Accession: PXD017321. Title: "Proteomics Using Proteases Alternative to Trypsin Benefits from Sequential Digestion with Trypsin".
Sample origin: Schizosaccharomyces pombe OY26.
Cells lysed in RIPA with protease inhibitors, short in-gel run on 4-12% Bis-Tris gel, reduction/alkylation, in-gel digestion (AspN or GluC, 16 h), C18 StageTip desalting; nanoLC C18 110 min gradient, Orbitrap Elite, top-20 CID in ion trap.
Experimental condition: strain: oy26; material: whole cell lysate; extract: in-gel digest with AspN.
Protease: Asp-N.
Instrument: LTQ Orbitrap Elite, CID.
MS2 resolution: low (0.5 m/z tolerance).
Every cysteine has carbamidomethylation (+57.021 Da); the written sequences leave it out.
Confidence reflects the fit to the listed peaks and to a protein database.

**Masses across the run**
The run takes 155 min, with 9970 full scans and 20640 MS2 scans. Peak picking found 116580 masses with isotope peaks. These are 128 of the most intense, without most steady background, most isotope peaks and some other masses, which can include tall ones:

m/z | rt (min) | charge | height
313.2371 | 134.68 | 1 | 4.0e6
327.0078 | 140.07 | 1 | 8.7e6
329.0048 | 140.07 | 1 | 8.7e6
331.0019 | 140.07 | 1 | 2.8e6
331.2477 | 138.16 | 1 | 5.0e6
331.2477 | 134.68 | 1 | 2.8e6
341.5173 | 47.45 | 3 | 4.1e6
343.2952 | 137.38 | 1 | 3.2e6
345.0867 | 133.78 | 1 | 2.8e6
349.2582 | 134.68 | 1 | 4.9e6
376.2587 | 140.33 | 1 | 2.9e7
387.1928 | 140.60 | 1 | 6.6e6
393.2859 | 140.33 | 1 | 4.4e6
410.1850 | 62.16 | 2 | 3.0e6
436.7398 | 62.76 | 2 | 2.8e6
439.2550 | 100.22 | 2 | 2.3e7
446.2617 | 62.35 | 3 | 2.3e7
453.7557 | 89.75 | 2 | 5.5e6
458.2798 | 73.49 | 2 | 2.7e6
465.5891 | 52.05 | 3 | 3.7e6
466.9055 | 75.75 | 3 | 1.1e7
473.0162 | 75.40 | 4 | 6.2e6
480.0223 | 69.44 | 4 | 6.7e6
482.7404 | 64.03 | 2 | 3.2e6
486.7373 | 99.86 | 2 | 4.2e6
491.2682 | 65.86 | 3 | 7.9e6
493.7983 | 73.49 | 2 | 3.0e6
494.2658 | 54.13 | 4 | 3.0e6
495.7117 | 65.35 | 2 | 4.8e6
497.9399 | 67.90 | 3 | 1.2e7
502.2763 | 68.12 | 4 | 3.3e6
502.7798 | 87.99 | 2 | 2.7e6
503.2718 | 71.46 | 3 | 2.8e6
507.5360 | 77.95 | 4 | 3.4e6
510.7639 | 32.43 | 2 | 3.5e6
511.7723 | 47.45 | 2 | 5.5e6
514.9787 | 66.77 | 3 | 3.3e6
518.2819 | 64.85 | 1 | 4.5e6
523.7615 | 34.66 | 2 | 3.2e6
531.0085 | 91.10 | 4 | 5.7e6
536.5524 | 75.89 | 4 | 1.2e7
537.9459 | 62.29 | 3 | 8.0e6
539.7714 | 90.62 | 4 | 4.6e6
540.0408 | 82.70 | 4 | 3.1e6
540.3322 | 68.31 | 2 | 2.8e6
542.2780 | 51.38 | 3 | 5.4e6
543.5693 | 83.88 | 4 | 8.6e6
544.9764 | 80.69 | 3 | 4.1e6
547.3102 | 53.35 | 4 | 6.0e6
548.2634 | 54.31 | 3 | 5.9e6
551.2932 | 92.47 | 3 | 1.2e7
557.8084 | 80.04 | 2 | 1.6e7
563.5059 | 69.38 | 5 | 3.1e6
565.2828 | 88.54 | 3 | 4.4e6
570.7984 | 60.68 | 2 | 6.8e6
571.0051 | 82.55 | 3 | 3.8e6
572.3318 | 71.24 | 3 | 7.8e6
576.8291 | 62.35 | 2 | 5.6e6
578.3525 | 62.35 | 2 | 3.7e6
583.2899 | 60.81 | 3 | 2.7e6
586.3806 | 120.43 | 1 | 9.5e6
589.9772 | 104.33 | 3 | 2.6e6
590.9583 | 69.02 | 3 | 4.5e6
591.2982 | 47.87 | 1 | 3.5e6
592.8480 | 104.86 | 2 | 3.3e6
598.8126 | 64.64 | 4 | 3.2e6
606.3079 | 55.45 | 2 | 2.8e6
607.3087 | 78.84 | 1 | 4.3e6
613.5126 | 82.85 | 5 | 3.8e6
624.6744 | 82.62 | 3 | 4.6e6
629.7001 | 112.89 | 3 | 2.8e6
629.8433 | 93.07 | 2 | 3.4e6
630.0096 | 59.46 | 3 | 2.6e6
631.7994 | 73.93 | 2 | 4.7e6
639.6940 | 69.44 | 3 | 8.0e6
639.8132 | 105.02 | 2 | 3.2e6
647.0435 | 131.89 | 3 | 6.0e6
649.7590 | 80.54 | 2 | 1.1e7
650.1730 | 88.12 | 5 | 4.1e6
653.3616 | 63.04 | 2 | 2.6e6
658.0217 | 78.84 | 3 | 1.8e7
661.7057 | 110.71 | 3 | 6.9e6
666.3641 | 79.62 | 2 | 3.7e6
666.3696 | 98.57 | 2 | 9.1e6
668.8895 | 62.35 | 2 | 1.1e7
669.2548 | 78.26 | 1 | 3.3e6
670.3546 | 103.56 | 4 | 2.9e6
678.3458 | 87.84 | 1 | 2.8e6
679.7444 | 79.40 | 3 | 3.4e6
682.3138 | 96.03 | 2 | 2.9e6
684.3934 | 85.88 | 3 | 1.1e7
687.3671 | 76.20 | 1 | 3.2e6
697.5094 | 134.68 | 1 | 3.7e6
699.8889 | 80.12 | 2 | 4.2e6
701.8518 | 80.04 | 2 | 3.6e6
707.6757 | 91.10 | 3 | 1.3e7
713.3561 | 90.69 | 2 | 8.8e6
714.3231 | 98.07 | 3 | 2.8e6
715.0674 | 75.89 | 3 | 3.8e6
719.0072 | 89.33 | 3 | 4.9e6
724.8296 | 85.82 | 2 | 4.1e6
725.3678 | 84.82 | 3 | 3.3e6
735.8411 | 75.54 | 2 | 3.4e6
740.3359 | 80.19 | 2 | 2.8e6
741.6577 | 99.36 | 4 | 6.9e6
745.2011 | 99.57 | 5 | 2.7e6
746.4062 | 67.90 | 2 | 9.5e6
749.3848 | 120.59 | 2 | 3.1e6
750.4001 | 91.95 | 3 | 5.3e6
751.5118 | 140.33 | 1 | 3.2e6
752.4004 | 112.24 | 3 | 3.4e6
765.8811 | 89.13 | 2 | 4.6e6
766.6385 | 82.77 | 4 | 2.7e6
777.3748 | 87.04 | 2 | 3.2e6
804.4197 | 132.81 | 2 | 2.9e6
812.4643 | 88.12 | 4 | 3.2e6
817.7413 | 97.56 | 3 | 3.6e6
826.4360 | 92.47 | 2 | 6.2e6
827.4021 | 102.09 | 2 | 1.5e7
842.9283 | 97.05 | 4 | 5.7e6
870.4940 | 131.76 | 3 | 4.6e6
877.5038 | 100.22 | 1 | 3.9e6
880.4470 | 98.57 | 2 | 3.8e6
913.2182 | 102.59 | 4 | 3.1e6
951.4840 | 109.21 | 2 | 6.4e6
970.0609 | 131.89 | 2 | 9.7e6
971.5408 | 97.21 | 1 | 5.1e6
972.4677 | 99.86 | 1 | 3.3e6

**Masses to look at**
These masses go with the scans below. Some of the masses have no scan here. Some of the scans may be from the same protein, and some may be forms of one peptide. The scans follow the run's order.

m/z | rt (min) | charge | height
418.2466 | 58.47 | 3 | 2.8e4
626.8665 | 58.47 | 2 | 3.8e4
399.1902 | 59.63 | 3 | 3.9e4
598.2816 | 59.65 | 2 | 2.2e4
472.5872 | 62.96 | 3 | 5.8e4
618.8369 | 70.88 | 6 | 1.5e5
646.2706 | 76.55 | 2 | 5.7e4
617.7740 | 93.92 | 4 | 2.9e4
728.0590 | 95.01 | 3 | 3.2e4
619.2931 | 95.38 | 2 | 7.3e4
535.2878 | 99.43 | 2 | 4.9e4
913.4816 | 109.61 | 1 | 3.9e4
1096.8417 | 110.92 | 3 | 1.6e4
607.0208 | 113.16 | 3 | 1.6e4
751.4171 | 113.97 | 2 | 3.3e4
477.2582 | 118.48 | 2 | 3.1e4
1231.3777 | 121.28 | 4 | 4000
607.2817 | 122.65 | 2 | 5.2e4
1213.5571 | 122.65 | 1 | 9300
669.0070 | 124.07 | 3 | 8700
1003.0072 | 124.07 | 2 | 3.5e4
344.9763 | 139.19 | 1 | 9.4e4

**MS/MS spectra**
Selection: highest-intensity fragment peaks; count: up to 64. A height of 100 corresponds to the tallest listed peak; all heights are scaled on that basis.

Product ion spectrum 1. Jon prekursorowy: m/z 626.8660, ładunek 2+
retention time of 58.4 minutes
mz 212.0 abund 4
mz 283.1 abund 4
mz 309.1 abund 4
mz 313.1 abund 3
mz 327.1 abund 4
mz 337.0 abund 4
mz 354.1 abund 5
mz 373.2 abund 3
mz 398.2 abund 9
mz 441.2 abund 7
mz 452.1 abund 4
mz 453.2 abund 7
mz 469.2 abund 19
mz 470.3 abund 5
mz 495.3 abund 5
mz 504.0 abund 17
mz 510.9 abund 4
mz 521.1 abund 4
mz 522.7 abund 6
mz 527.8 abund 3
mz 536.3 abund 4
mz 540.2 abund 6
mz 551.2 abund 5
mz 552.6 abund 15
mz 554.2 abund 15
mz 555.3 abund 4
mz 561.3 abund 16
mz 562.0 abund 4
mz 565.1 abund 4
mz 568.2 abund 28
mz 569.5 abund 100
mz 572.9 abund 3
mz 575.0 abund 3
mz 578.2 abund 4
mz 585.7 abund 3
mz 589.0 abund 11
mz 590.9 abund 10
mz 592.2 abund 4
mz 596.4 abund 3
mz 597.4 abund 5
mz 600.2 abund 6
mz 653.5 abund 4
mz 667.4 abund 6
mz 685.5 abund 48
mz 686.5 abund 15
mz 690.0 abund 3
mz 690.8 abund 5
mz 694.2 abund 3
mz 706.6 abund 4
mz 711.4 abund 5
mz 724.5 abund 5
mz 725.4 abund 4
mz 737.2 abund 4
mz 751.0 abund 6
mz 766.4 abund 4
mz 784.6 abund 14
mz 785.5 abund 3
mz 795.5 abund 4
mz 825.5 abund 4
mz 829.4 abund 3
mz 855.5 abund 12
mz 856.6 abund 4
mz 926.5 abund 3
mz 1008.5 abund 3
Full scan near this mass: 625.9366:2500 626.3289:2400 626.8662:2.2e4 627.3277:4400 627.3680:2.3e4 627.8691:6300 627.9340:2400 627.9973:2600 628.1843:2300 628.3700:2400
Peaks accounted for:
y11^2+: 569.5
y6: 685.5
b6: 568.2
b5: 469.2
b11^2+: 561.3
y6 isotope: 686.5
y7: 784.6
y8: 855.5
b4: 398.2
a5: 441.2
y6-H2O: 667.4
b6-NH3: 551.2
b5 isotope: 470.3
b5-NH3: 452.1
y8 isotope: 856.6
b3-H2O: 309.1
b3: 327.1
y7-H2O: 766.4
b10: 1008.5
y7 isotope: 785.5
y3: 373.2
Best match: DPNAAVPSKKLL
Confidence in the match: high, 99%

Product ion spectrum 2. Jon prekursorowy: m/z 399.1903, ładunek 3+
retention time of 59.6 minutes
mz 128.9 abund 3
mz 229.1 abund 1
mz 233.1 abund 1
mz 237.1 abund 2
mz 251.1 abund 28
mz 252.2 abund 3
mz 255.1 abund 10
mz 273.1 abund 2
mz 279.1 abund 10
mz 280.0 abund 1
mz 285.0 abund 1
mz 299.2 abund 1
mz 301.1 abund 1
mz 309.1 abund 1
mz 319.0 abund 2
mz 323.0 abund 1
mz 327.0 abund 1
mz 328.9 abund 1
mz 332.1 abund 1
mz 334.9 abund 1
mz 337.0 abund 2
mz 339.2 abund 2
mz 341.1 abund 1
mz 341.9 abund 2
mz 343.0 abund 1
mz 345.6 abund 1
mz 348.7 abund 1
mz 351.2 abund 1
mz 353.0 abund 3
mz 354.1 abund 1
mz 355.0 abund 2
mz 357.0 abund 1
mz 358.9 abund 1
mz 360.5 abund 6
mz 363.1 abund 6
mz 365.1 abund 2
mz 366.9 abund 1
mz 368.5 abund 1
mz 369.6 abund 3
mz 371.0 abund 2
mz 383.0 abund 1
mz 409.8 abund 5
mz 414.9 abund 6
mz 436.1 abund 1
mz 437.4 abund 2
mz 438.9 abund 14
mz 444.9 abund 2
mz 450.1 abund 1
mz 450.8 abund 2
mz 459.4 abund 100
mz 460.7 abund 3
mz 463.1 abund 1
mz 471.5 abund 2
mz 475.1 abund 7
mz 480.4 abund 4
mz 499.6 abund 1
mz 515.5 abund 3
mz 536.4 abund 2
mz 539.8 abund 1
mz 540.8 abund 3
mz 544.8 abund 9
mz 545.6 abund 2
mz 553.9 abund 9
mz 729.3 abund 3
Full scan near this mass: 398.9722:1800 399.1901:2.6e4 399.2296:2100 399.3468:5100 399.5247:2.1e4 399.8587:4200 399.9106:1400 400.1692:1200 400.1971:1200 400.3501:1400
Peaks accounted for:
y8^2+: 459.4
a2: 251.1
b2: 279.1
b9^2+: 553.9
b9-H2O^2+: 544.8
y7^2+: 409.8
b8^2+: 480.4
y9^2+: 540.8
Best match: DYVKMNHAFA
Confidence in the match: high, 99%

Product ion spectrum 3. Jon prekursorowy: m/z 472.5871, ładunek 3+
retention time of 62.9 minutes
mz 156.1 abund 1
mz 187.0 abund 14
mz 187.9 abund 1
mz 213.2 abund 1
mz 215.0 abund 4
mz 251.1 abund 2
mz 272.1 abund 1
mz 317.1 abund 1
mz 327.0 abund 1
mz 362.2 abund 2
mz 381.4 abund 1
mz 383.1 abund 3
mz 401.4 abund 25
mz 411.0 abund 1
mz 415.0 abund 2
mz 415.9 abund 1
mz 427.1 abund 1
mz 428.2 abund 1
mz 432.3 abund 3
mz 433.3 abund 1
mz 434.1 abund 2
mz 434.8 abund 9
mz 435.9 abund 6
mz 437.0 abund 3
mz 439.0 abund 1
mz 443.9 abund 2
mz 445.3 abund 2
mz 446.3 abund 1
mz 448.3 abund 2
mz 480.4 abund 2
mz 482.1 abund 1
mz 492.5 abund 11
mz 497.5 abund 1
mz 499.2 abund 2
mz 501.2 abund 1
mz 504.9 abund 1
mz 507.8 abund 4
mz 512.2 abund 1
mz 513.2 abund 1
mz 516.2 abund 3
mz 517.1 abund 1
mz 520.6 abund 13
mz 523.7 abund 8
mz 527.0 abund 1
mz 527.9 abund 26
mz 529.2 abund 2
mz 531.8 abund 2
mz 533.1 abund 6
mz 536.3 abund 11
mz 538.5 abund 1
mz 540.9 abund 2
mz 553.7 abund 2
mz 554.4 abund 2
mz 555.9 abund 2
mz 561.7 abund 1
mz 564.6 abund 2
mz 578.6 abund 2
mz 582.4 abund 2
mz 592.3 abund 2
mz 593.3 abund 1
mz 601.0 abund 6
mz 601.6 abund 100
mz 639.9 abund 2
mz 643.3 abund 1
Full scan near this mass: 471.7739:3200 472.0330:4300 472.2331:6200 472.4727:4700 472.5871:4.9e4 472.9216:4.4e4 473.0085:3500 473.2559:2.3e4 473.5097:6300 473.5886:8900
Peaks accounted for:
y11^2+: 601.6
y10^2+: 527.9
y11^3+: 401.4
a2: 187.0
y9^2+: 492.5
b2: 215.0
y4: 383.1
Best match: DVFALCKKAGIGH
Confidence in the match: high, 99%

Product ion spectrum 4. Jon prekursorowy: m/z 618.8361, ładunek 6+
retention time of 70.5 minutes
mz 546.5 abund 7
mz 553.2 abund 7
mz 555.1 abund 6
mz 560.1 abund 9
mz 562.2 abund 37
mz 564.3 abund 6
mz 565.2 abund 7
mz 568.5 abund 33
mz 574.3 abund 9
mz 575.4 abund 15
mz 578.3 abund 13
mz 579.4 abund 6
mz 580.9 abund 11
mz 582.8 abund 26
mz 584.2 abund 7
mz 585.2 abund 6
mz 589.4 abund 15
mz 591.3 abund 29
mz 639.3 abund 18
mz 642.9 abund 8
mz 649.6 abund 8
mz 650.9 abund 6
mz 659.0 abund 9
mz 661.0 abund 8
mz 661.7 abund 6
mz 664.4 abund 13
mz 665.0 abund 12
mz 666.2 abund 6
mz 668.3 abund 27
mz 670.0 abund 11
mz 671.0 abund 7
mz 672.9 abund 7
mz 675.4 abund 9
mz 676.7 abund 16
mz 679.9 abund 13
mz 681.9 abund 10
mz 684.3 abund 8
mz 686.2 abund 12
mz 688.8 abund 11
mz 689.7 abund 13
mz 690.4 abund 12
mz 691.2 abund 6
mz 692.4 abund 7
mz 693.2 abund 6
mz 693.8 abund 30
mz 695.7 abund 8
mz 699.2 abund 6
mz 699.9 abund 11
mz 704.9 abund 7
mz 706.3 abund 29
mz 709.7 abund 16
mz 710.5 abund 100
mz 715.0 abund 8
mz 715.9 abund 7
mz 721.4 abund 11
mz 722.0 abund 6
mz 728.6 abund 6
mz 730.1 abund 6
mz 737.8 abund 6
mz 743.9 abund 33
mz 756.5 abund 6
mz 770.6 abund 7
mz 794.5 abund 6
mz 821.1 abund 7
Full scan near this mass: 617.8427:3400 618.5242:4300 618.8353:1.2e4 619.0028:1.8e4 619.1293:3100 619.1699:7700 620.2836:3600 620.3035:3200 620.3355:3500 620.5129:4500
Peaks accounted for: -
Best match: unassigned

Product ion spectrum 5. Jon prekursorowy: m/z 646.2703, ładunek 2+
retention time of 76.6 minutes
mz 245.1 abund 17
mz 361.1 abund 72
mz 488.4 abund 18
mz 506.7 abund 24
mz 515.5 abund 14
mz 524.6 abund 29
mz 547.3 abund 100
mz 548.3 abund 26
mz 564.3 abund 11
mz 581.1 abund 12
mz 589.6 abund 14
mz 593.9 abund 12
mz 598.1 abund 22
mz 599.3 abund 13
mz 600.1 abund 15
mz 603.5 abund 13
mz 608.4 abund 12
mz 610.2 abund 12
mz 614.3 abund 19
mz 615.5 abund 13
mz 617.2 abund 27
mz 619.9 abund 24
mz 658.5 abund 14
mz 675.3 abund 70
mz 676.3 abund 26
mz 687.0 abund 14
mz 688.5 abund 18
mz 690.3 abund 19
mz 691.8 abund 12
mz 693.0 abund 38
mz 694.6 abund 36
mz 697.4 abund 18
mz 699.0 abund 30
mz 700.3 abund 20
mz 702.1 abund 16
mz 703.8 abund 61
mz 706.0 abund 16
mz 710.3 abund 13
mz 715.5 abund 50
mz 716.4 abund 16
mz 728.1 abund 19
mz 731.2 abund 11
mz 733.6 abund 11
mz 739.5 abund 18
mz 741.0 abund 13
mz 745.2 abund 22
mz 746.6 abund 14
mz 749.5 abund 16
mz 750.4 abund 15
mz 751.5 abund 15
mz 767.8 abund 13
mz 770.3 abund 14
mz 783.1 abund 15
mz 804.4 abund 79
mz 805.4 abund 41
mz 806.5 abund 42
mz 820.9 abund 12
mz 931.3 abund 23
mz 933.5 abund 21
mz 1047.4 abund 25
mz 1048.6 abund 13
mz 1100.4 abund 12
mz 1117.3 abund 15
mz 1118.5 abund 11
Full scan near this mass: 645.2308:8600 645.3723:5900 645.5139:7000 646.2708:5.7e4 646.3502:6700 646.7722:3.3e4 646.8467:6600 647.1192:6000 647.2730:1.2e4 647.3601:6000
Peaks accounted for:
y3: 547.3
y5: 804.4
y2: 361.1
y4: 675.3
y5 isotope: 805.4
b5: 617.2
y4 isotope: 676.3
y3 isotope: 548.3
y7: 1047.4
b7: 931.3
b6: 745.2
y6: 933.5
b2: 245.1
b5-NH3: 600.1
b8: 1117.3
b8-NH3: 1100.4
b8 isotope: 1118.5
Best match: DENEEQWWR
Confidence in the match: high, 99%

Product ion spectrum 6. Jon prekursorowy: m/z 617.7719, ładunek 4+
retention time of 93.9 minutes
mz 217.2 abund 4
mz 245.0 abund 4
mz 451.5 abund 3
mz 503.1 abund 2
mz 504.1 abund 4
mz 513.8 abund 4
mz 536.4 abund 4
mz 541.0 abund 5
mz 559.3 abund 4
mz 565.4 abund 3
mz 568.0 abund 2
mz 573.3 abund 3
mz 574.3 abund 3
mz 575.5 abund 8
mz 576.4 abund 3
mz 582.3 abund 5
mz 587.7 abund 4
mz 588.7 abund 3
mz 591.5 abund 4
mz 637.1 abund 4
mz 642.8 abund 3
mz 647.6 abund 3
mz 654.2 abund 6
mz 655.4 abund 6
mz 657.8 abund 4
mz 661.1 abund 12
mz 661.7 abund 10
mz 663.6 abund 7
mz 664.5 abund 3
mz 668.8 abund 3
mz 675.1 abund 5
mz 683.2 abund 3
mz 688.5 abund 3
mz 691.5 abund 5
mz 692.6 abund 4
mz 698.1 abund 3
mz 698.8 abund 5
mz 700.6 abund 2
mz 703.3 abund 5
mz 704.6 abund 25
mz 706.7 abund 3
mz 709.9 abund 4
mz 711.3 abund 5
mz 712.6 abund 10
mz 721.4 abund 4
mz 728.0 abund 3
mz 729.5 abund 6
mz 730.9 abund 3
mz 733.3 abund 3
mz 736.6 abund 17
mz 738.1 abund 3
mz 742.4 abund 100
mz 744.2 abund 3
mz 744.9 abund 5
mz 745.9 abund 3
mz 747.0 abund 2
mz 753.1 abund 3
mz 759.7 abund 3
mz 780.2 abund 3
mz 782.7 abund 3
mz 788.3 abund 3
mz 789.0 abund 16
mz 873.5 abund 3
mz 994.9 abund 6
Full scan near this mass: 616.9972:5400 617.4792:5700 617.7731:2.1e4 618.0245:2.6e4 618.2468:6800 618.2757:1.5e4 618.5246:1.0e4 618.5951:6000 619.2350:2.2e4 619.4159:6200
Peaks accounted for:
y17^3+: 742.4
y15^3+: 661.1
b2: 245.0
a2: 217.2
y5: 559.3
Best match: DENEEQWWRDYVKMNHAFA
Confidence in the match: medium, 65%
Lower-ranked matches: other, very low, 35%

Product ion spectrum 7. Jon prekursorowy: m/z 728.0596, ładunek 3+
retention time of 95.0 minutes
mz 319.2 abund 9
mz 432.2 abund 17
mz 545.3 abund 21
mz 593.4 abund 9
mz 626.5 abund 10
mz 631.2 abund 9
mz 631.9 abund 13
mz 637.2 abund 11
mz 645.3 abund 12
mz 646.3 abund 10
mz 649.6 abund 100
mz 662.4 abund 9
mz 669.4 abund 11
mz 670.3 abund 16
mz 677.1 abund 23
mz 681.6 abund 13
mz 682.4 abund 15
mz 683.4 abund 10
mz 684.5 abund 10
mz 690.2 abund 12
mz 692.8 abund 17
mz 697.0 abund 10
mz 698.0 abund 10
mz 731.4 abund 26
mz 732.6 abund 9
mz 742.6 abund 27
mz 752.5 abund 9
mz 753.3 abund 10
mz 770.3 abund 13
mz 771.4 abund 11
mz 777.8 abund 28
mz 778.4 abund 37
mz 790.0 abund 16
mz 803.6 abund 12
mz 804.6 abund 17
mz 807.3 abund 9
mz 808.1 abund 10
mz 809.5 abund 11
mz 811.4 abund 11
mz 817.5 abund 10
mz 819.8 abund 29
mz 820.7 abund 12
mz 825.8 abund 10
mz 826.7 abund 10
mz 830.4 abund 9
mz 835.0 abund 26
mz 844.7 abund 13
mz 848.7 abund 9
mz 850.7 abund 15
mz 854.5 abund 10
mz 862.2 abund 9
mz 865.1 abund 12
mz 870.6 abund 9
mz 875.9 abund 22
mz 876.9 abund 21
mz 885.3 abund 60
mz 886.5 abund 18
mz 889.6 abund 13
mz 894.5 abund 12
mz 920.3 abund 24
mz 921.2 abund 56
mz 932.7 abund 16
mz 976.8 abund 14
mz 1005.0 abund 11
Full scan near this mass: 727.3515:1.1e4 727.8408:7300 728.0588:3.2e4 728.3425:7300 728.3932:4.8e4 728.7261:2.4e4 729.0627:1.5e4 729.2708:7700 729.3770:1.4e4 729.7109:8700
Peaks accounted for:
y11^2+: 649.6
b9 or y16^2+: 885.3
y14^2+: 778.4
y13^2+: 742.6
y6: 731.4
y17^2+: 920.3
b13^2+: 677.1
b16^2+ or y16-H2O^2+: 875.9
y5: 545.3
y4: 432.2
b17^2+: 932.7
b8: 770.3
b8-NH3: 753.3
y3: 319.2
y7: 830.4
Best match: DNLATLAADPKNQVWIISGR
Confidence in the match: high, 99%

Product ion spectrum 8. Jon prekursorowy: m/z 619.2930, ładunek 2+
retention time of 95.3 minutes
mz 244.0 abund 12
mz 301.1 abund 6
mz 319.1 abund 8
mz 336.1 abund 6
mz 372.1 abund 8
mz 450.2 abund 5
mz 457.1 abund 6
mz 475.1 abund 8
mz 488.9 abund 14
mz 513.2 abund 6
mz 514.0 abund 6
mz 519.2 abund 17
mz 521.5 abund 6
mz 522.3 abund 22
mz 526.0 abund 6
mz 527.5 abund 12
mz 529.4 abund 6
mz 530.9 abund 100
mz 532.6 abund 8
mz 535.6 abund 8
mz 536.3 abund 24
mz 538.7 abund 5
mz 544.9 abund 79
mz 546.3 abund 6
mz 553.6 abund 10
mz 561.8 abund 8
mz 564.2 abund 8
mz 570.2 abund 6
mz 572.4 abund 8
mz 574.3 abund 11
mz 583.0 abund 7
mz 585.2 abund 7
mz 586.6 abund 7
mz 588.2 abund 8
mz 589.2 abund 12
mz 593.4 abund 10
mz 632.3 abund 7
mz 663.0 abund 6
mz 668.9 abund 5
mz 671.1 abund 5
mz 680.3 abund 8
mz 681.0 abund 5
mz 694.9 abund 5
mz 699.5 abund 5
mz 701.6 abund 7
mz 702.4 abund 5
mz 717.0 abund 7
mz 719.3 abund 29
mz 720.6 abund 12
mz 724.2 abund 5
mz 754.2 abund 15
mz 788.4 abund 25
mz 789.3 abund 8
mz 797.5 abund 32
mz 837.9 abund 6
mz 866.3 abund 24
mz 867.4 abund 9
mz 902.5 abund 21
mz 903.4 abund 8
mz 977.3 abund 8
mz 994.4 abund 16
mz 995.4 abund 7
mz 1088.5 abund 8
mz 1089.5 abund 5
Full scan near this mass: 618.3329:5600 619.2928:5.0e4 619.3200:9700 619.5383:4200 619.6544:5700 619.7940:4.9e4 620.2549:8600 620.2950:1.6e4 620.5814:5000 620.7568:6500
Peaks accounted for:
b8^2+: 544.9
y5: 719.3
b6: 788.4
y6: 866.3
b7: 902.5
b4: 519.2
y7: 994.4
b2: 244.0
y4-NH3: 589.2
y6 isotope: 867.4
b6 isotope: 789.3
y8^2+: 561.8
y4-H2O: 588.2
y2-NH3: 319.1
b3: 372.1
b7 isotope: 903.4
b8: 1088.5
b5: 632.3
y7 isotope: 995.4
y2: 336.1
y3: 450.2
b8 isotope: 1089.5
Best match: DQQFLRNWM
Confidence in the match: high, 99%

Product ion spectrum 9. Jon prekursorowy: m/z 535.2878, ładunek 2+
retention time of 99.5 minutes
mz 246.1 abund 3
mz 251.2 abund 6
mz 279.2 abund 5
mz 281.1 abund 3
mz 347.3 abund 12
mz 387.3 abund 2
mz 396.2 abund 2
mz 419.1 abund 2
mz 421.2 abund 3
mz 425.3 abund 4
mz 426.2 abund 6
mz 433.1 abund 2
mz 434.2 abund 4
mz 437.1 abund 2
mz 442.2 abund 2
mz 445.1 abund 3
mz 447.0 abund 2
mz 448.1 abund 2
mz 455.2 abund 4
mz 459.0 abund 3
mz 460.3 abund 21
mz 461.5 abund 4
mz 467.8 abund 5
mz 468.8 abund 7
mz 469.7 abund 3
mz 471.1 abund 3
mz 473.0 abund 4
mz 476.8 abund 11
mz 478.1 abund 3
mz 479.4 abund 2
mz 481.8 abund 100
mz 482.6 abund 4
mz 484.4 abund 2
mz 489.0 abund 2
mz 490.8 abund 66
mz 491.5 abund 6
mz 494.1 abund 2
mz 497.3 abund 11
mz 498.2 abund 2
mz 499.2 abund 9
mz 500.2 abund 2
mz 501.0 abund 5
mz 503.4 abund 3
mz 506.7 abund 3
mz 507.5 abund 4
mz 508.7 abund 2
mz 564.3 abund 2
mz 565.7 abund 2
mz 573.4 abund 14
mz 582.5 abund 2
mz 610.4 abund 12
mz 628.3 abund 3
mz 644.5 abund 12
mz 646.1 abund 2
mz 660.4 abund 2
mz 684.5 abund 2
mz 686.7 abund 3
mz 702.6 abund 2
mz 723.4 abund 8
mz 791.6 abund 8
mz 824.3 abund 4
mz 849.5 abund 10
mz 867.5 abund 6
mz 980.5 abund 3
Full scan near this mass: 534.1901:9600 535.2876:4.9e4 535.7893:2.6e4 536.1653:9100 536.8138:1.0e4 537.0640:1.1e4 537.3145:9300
Peaks accounted for:
b8-H2O^2+: 481.8
b8^2+: 490.8
y4: 460.3
y5: 573.4
y6: 644.5
b5: 610.4
y3: 347.3
b4: 497.3
b6: 723.4
y7: 791.6
b3: 426.2
a2: 251.2
b2: 279.2
b8: 980.5
b4 isotope: 498.2
Best match: DYFALLTRA
Confidence in the match: high, 99%

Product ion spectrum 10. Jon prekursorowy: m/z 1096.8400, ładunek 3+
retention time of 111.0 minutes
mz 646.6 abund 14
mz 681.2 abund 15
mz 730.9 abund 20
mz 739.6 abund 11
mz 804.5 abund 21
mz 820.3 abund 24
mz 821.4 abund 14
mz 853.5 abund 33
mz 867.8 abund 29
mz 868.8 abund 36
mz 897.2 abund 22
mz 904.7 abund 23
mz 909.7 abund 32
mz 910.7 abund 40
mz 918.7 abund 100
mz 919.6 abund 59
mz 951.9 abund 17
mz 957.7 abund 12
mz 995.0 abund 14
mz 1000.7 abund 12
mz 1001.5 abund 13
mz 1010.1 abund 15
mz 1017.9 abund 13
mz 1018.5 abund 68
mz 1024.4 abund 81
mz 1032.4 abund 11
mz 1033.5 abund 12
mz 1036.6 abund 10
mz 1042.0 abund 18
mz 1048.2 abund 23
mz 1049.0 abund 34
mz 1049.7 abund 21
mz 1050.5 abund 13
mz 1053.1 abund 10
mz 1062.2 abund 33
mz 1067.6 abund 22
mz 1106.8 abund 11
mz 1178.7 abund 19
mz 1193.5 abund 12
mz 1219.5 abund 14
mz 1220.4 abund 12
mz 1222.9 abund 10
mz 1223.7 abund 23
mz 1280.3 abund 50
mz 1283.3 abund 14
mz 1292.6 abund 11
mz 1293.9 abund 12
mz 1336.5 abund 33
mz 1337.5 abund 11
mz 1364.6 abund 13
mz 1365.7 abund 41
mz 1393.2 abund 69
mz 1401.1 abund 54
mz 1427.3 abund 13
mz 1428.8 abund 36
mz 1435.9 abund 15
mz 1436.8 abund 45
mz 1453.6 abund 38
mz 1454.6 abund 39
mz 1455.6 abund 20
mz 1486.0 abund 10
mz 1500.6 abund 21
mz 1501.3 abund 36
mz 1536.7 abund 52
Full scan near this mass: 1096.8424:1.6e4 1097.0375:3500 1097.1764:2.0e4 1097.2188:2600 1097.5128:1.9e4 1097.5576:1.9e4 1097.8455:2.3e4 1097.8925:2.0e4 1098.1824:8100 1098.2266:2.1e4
Peaks accounted for:
b16^2+: 918.7
b27^3+: 1024.4
y13 isotope: 1454.6
y13: 1453.6
b15^2+: 867.8
b7: 820.3
b26^2+: 1500.6
b10: 1178.7
b25^2+: 1435.9
b22^2+: 1283.3
b21^2+: 1219.5
b7 isotope: 821.4
b11^2+: 646.6
b23^2+: 1364.6
y11: 1193.5
b26^3+: 1000.7
b13^2+: 739.6
Best match: DVFHAHIPNFLSVEQTPYDPEQYAAEAEA
Confidence in the match: fairly high, 90%

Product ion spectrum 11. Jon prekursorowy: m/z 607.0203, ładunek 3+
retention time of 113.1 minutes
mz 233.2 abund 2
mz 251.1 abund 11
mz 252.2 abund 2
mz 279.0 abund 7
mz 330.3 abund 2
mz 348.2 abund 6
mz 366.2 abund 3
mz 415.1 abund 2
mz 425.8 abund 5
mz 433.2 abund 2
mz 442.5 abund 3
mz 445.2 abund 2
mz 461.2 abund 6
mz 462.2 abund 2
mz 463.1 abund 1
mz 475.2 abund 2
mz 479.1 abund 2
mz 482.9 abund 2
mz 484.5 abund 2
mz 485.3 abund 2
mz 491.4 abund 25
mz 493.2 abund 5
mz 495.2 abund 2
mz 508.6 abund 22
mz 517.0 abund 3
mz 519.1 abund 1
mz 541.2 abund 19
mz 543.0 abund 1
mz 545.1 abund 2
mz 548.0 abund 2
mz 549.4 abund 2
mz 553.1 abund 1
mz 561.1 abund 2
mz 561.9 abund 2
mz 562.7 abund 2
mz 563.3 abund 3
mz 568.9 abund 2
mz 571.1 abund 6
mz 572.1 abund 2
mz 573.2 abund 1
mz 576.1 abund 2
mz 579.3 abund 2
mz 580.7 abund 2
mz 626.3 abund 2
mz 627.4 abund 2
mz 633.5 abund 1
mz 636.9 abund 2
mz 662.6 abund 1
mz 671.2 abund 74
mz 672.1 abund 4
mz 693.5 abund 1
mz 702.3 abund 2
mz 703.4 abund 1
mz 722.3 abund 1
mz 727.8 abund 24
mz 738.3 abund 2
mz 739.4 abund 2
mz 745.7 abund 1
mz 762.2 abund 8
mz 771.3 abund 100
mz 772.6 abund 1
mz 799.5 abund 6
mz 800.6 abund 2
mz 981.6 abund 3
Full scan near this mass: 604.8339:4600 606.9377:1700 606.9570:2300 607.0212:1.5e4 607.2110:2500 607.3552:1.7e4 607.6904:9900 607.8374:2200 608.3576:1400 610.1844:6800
Peaks accounted for:
y13^2+: 771.3
y11^2+: 671.2
y8^2+: 491.4
y12^2+: 727.8
y13-H2O^3+: 508.6
y9^2+: 541.2
a2: 251.1
b2: 279.0
b3-H2O: 348.2
b4-H2O: 461.2
b3: 366.2
y8: 981.6
b6: 739.4
b4-H2O isotope: 462.2
Best match: DYSLFLVPQLIRNKI
Confidence in the match: high, 99%

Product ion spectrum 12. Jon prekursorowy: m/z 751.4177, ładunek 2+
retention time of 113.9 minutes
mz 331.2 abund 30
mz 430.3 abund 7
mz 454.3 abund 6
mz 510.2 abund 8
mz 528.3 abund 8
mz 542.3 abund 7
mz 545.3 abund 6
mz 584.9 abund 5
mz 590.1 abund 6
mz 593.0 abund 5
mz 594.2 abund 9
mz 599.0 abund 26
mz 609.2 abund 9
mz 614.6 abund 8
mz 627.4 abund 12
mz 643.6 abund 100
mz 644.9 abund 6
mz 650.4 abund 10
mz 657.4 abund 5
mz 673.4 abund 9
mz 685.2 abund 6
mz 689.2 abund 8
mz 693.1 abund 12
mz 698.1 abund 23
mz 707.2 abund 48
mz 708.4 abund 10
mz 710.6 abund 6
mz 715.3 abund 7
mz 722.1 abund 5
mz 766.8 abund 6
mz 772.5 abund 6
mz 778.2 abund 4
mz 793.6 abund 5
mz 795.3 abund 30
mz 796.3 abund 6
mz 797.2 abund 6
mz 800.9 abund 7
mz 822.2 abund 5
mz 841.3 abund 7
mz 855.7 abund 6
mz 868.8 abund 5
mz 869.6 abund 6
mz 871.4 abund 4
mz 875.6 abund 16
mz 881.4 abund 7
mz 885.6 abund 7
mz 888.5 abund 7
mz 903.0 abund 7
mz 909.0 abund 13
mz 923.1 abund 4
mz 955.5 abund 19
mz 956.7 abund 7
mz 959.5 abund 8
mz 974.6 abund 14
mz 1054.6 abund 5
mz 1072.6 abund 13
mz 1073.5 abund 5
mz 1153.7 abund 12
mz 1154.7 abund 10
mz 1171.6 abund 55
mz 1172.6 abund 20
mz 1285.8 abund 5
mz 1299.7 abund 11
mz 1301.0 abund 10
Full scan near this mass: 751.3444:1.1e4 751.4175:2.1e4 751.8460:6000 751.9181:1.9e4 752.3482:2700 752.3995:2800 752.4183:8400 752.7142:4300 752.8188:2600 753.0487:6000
Peaks accounted for:
y12^2+: 643.6
b11: 1171.6
b13^2+: 707.2
y3: 331.2
b11 isotope: 1172.6
y8: 875.6
y9: 974.6
b10: 1072.6
b11-H2O: 1153.7
b6: 627.4
b12: 1299.7
b12^2+: 650.4
b11-H2O isotope: 1154.7
b6-H2O: 609.2
b9: 959.5
b5: 528.3
b5-H2O: 510.2
b8: 888.5
y4: 430.3
b10 isotope: 1073.5
y12: 1285.8
b10-H2O: 1054.6
b8-NH3: 871.4
Best match: DTPDVVNFALVKLA
Confidence in the match: high, 99%

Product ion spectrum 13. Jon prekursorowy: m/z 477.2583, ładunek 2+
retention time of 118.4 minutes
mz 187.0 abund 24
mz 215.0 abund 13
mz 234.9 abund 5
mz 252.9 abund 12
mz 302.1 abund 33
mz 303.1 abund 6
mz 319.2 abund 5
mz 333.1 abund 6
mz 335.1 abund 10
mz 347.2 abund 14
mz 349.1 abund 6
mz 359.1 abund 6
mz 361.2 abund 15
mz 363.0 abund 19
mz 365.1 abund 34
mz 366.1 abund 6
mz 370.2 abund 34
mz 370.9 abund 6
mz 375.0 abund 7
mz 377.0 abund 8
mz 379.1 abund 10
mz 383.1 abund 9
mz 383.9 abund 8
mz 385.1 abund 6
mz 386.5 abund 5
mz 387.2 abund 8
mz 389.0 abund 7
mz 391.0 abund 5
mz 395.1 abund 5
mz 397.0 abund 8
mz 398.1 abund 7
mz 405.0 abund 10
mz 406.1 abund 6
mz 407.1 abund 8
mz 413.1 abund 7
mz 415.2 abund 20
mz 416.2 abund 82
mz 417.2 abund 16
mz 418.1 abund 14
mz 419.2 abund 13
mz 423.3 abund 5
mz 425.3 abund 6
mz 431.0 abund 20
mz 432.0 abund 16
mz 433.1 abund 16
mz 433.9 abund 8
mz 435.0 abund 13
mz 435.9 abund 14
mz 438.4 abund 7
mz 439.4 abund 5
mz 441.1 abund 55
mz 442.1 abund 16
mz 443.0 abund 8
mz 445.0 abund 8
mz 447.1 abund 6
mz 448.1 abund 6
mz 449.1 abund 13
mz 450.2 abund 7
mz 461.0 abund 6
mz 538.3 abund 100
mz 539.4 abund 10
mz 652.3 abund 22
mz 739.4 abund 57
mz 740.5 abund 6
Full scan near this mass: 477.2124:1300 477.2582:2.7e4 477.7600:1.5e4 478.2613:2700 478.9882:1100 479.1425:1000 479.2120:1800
Peaks accounted for:
b5: 538.3
y3: 416.2
y6: 739.4
y2: 302.1
a2 or y1-H2O: 187.0
b6: 652.3
y3 isotope: 417.2
b2: 215.0
b5 isotope: 539.4
b4: 425.3
y6 isotope: 740.5
Best match: DVPLINPW
Confidence in the match: high, 99%

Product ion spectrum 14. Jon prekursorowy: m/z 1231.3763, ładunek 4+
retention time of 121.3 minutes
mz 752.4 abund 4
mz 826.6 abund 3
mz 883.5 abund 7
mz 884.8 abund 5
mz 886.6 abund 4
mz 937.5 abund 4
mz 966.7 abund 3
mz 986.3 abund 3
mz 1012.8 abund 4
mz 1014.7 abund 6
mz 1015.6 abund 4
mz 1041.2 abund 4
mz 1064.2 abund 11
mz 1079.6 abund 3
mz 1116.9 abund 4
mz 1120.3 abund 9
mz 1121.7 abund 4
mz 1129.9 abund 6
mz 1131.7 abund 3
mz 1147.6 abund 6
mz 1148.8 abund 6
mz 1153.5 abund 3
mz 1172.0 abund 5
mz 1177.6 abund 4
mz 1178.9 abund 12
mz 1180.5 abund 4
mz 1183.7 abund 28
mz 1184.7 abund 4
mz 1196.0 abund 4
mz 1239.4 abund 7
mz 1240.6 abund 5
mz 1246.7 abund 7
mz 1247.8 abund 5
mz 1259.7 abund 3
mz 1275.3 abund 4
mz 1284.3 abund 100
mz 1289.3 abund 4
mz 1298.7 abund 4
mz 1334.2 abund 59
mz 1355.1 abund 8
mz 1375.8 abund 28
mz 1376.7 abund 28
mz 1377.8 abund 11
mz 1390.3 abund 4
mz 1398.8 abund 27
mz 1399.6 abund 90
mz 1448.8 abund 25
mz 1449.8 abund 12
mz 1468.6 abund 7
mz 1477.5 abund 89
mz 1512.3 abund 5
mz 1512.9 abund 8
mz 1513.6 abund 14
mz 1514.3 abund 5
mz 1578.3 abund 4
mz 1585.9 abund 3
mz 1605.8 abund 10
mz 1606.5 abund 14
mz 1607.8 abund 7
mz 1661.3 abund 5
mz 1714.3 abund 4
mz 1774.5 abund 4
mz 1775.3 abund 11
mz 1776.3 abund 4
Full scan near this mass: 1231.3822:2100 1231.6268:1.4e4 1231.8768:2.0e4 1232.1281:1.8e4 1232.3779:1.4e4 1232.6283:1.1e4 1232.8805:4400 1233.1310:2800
Peaks accounted for: -
Best match: unidentified

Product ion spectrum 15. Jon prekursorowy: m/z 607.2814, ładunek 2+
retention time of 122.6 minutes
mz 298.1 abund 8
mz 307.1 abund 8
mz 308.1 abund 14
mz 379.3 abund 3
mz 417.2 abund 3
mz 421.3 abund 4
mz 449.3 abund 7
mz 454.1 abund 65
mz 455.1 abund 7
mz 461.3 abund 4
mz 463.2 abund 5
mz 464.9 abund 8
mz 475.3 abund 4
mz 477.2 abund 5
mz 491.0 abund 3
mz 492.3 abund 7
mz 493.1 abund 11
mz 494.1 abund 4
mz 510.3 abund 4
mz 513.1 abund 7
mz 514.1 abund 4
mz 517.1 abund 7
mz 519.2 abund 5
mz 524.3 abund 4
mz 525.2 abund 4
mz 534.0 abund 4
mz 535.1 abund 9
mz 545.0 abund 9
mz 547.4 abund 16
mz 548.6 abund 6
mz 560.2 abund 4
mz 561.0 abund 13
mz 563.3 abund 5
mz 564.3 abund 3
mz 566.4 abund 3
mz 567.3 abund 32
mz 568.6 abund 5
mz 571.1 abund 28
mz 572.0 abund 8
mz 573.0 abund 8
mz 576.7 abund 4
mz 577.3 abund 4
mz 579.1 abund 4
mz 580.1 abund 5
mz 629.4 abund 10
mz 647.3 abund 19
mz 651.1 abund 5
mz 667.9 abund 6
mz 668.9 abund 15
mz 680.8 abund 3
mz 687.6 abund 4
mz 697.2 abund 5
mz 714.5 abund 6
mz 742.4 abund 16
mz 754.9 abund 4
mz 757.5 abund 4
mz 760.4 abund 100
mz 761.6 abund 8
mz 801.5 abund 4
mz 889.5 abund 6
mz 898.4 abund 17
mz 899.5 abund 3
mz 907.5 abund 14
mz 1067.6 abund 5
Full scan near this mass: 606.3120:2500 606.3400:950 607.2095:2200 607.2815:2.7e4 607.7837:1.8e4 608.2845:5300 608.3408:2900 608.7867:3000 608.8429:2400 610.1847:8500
Peaks accounted for:
b7: 760.4
y4: 454.1
y5: 567.3
b6: 647.3
y8: 898.4
b7-H2O: 742.4
b8: 907.5
b6-H2O: 629.4
y3: 307.1
b3-H2O: 298.1
b7 isotope: 761.6
y4 isotope: 455.1
b8-H2O: 889.5
b9: 1067.6
y7: 801.5
y8 isotope: 899.5
Best match: DSLPSFIFCAG
Confidence in the match: high, 99%

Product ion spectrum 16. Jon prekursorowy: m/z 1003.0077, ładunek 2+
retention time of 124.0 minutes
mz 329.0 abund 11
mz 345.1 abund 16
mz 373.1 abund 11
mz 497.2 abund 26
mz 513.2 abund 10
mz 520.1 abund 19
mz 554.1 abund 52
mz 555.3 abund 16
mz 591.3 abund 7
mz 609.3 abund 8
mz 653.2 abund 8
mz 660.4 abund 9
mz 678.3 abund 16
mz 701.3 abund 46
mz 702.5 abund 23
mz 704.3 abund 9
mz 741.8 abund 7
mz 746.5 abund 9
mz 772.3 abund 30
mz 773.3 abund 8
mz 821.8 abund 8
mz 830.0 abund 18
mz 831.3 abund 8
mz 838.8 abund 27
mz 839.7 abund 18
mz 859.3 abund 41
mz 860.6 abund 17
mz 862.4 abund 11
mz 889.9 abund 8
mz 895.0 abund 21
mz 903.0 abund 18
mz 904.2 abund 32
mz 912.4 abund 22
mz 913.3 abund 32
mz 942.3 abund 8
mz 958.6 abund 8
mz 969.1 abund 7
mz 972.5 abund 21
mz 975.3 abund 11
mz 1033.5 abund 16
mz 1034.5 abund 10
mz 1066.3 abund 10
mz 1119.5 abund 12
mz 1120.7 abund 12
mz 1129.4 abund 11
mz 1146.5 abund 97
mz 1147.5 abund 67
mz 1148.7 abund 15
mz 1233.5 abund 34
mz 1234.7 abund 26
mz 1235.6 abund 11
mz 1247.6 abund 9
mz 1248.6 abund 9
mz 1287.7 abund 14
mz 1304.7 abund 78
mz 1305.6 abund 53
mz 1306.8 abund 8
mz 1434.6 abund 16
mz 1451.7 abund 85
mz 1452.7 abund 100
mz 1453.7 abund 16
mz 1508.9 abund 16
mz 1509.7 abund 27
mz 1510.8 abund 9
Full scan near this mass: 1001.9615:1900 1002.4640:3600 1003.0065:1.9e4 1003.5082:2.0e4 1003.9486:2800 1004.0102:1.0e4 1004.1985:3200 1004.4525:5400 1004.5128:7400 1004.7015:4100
Peaks accounted for:
b10: 1146.5
b13: 1451.7
b12: 1304.7
b10 isotope: 1147.5
b12 isotope: 1305.6
y5: 554.1
y6: 701.3
y8: 859.3
b11: 1233.5
y7: 772.3
b11 isotope: 1234.7
y4: 497.2
y6 isotope: 702.5
b17^2+: 912.4
y9: 972.5
y16^2+: 895.0
y5 isotope: 555.3
b9: 1033.5
b13-NH3: 1434.6
b12-NH3: 1287.7
y10: 1119.5
y2: 329.0
b9 isotope: 1034.5
y11: 1247.6
y11 isotope: 1248.6
y7 isotope: 773.3
Best match: DTLLNSNKFLSAFGPAFY
Confidence in the match: high, 99%

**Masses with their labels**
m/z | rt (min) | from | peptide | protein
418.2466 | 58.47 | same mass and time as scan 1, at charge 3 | DPNAAVPSKKLL | tpp1
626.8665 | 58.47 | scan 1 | DPNAAVPSKKLL | tpp1
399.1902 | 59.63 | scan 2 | DYVKMNHAFA | tpp1
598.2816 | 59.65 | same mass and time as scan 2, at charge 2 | DYVKMNHAFA | tpp1
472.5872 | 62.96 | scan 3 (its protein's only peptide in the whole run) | DVFALCKKAGIGH | mas2 (rests on one peptide)
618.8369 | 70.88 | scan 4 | unassigned | -
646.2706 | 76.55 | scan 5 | DENEEQWWR | tpp1
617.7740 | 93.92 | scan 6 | DENEEQWWRDYVKMNHAFA (uncertain) | tpp1, if the peptide is right
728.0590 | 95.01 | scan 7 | DNLATLAADPKNQVWIISGR | tpp1
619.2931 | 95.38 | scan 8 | DQQFLRNWM | tpp1
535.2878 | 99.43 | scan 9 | DYFALLTRA | tpp1
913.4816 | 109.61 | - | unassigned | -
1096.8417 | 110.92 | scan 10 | DVFHAHIPNFLSVEQTPYDPEQYAAEAEA | SPBC13E7.08c
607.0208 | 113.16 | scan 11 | DYSLFLVPQLIRNKI | tpp1
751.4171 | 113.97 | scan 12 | DTPDVVNFALVKLA | vma13
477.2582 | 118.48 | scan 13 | DVPLINPW | tpp1
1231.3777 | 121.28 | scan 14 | unassigned | -
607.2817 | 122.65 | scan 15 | DSLPSFIFCAG | tpp1
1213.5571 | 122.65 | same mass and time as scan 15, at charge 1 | DSLPSFIFCAG | tpp1
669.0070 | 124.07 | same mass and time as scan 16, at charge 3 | DTLLNSNKFLSAFGPAFY | vma13
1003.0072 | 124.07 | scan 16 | DTLLNSNKFLSAFGPAFY | vma13
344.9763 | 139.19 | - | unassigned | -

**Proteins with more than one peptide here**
- Scans 1, 2, 5, 7, 8, 9, 11, 13 and 15: 9 peptides of Trehalose-phosphatase (tpp1, P78875). These scans cover residues 183-201, 218-232, 428-436, 480-487, 581-621 and 748-758 of its 817 residues. Scan 6 may belong here too.
- Scans 12 and 16: 2 peptides of V-type proton ATPase subunit H (vma13, O14265). These scans cover residues 89-120 of its 450 residues.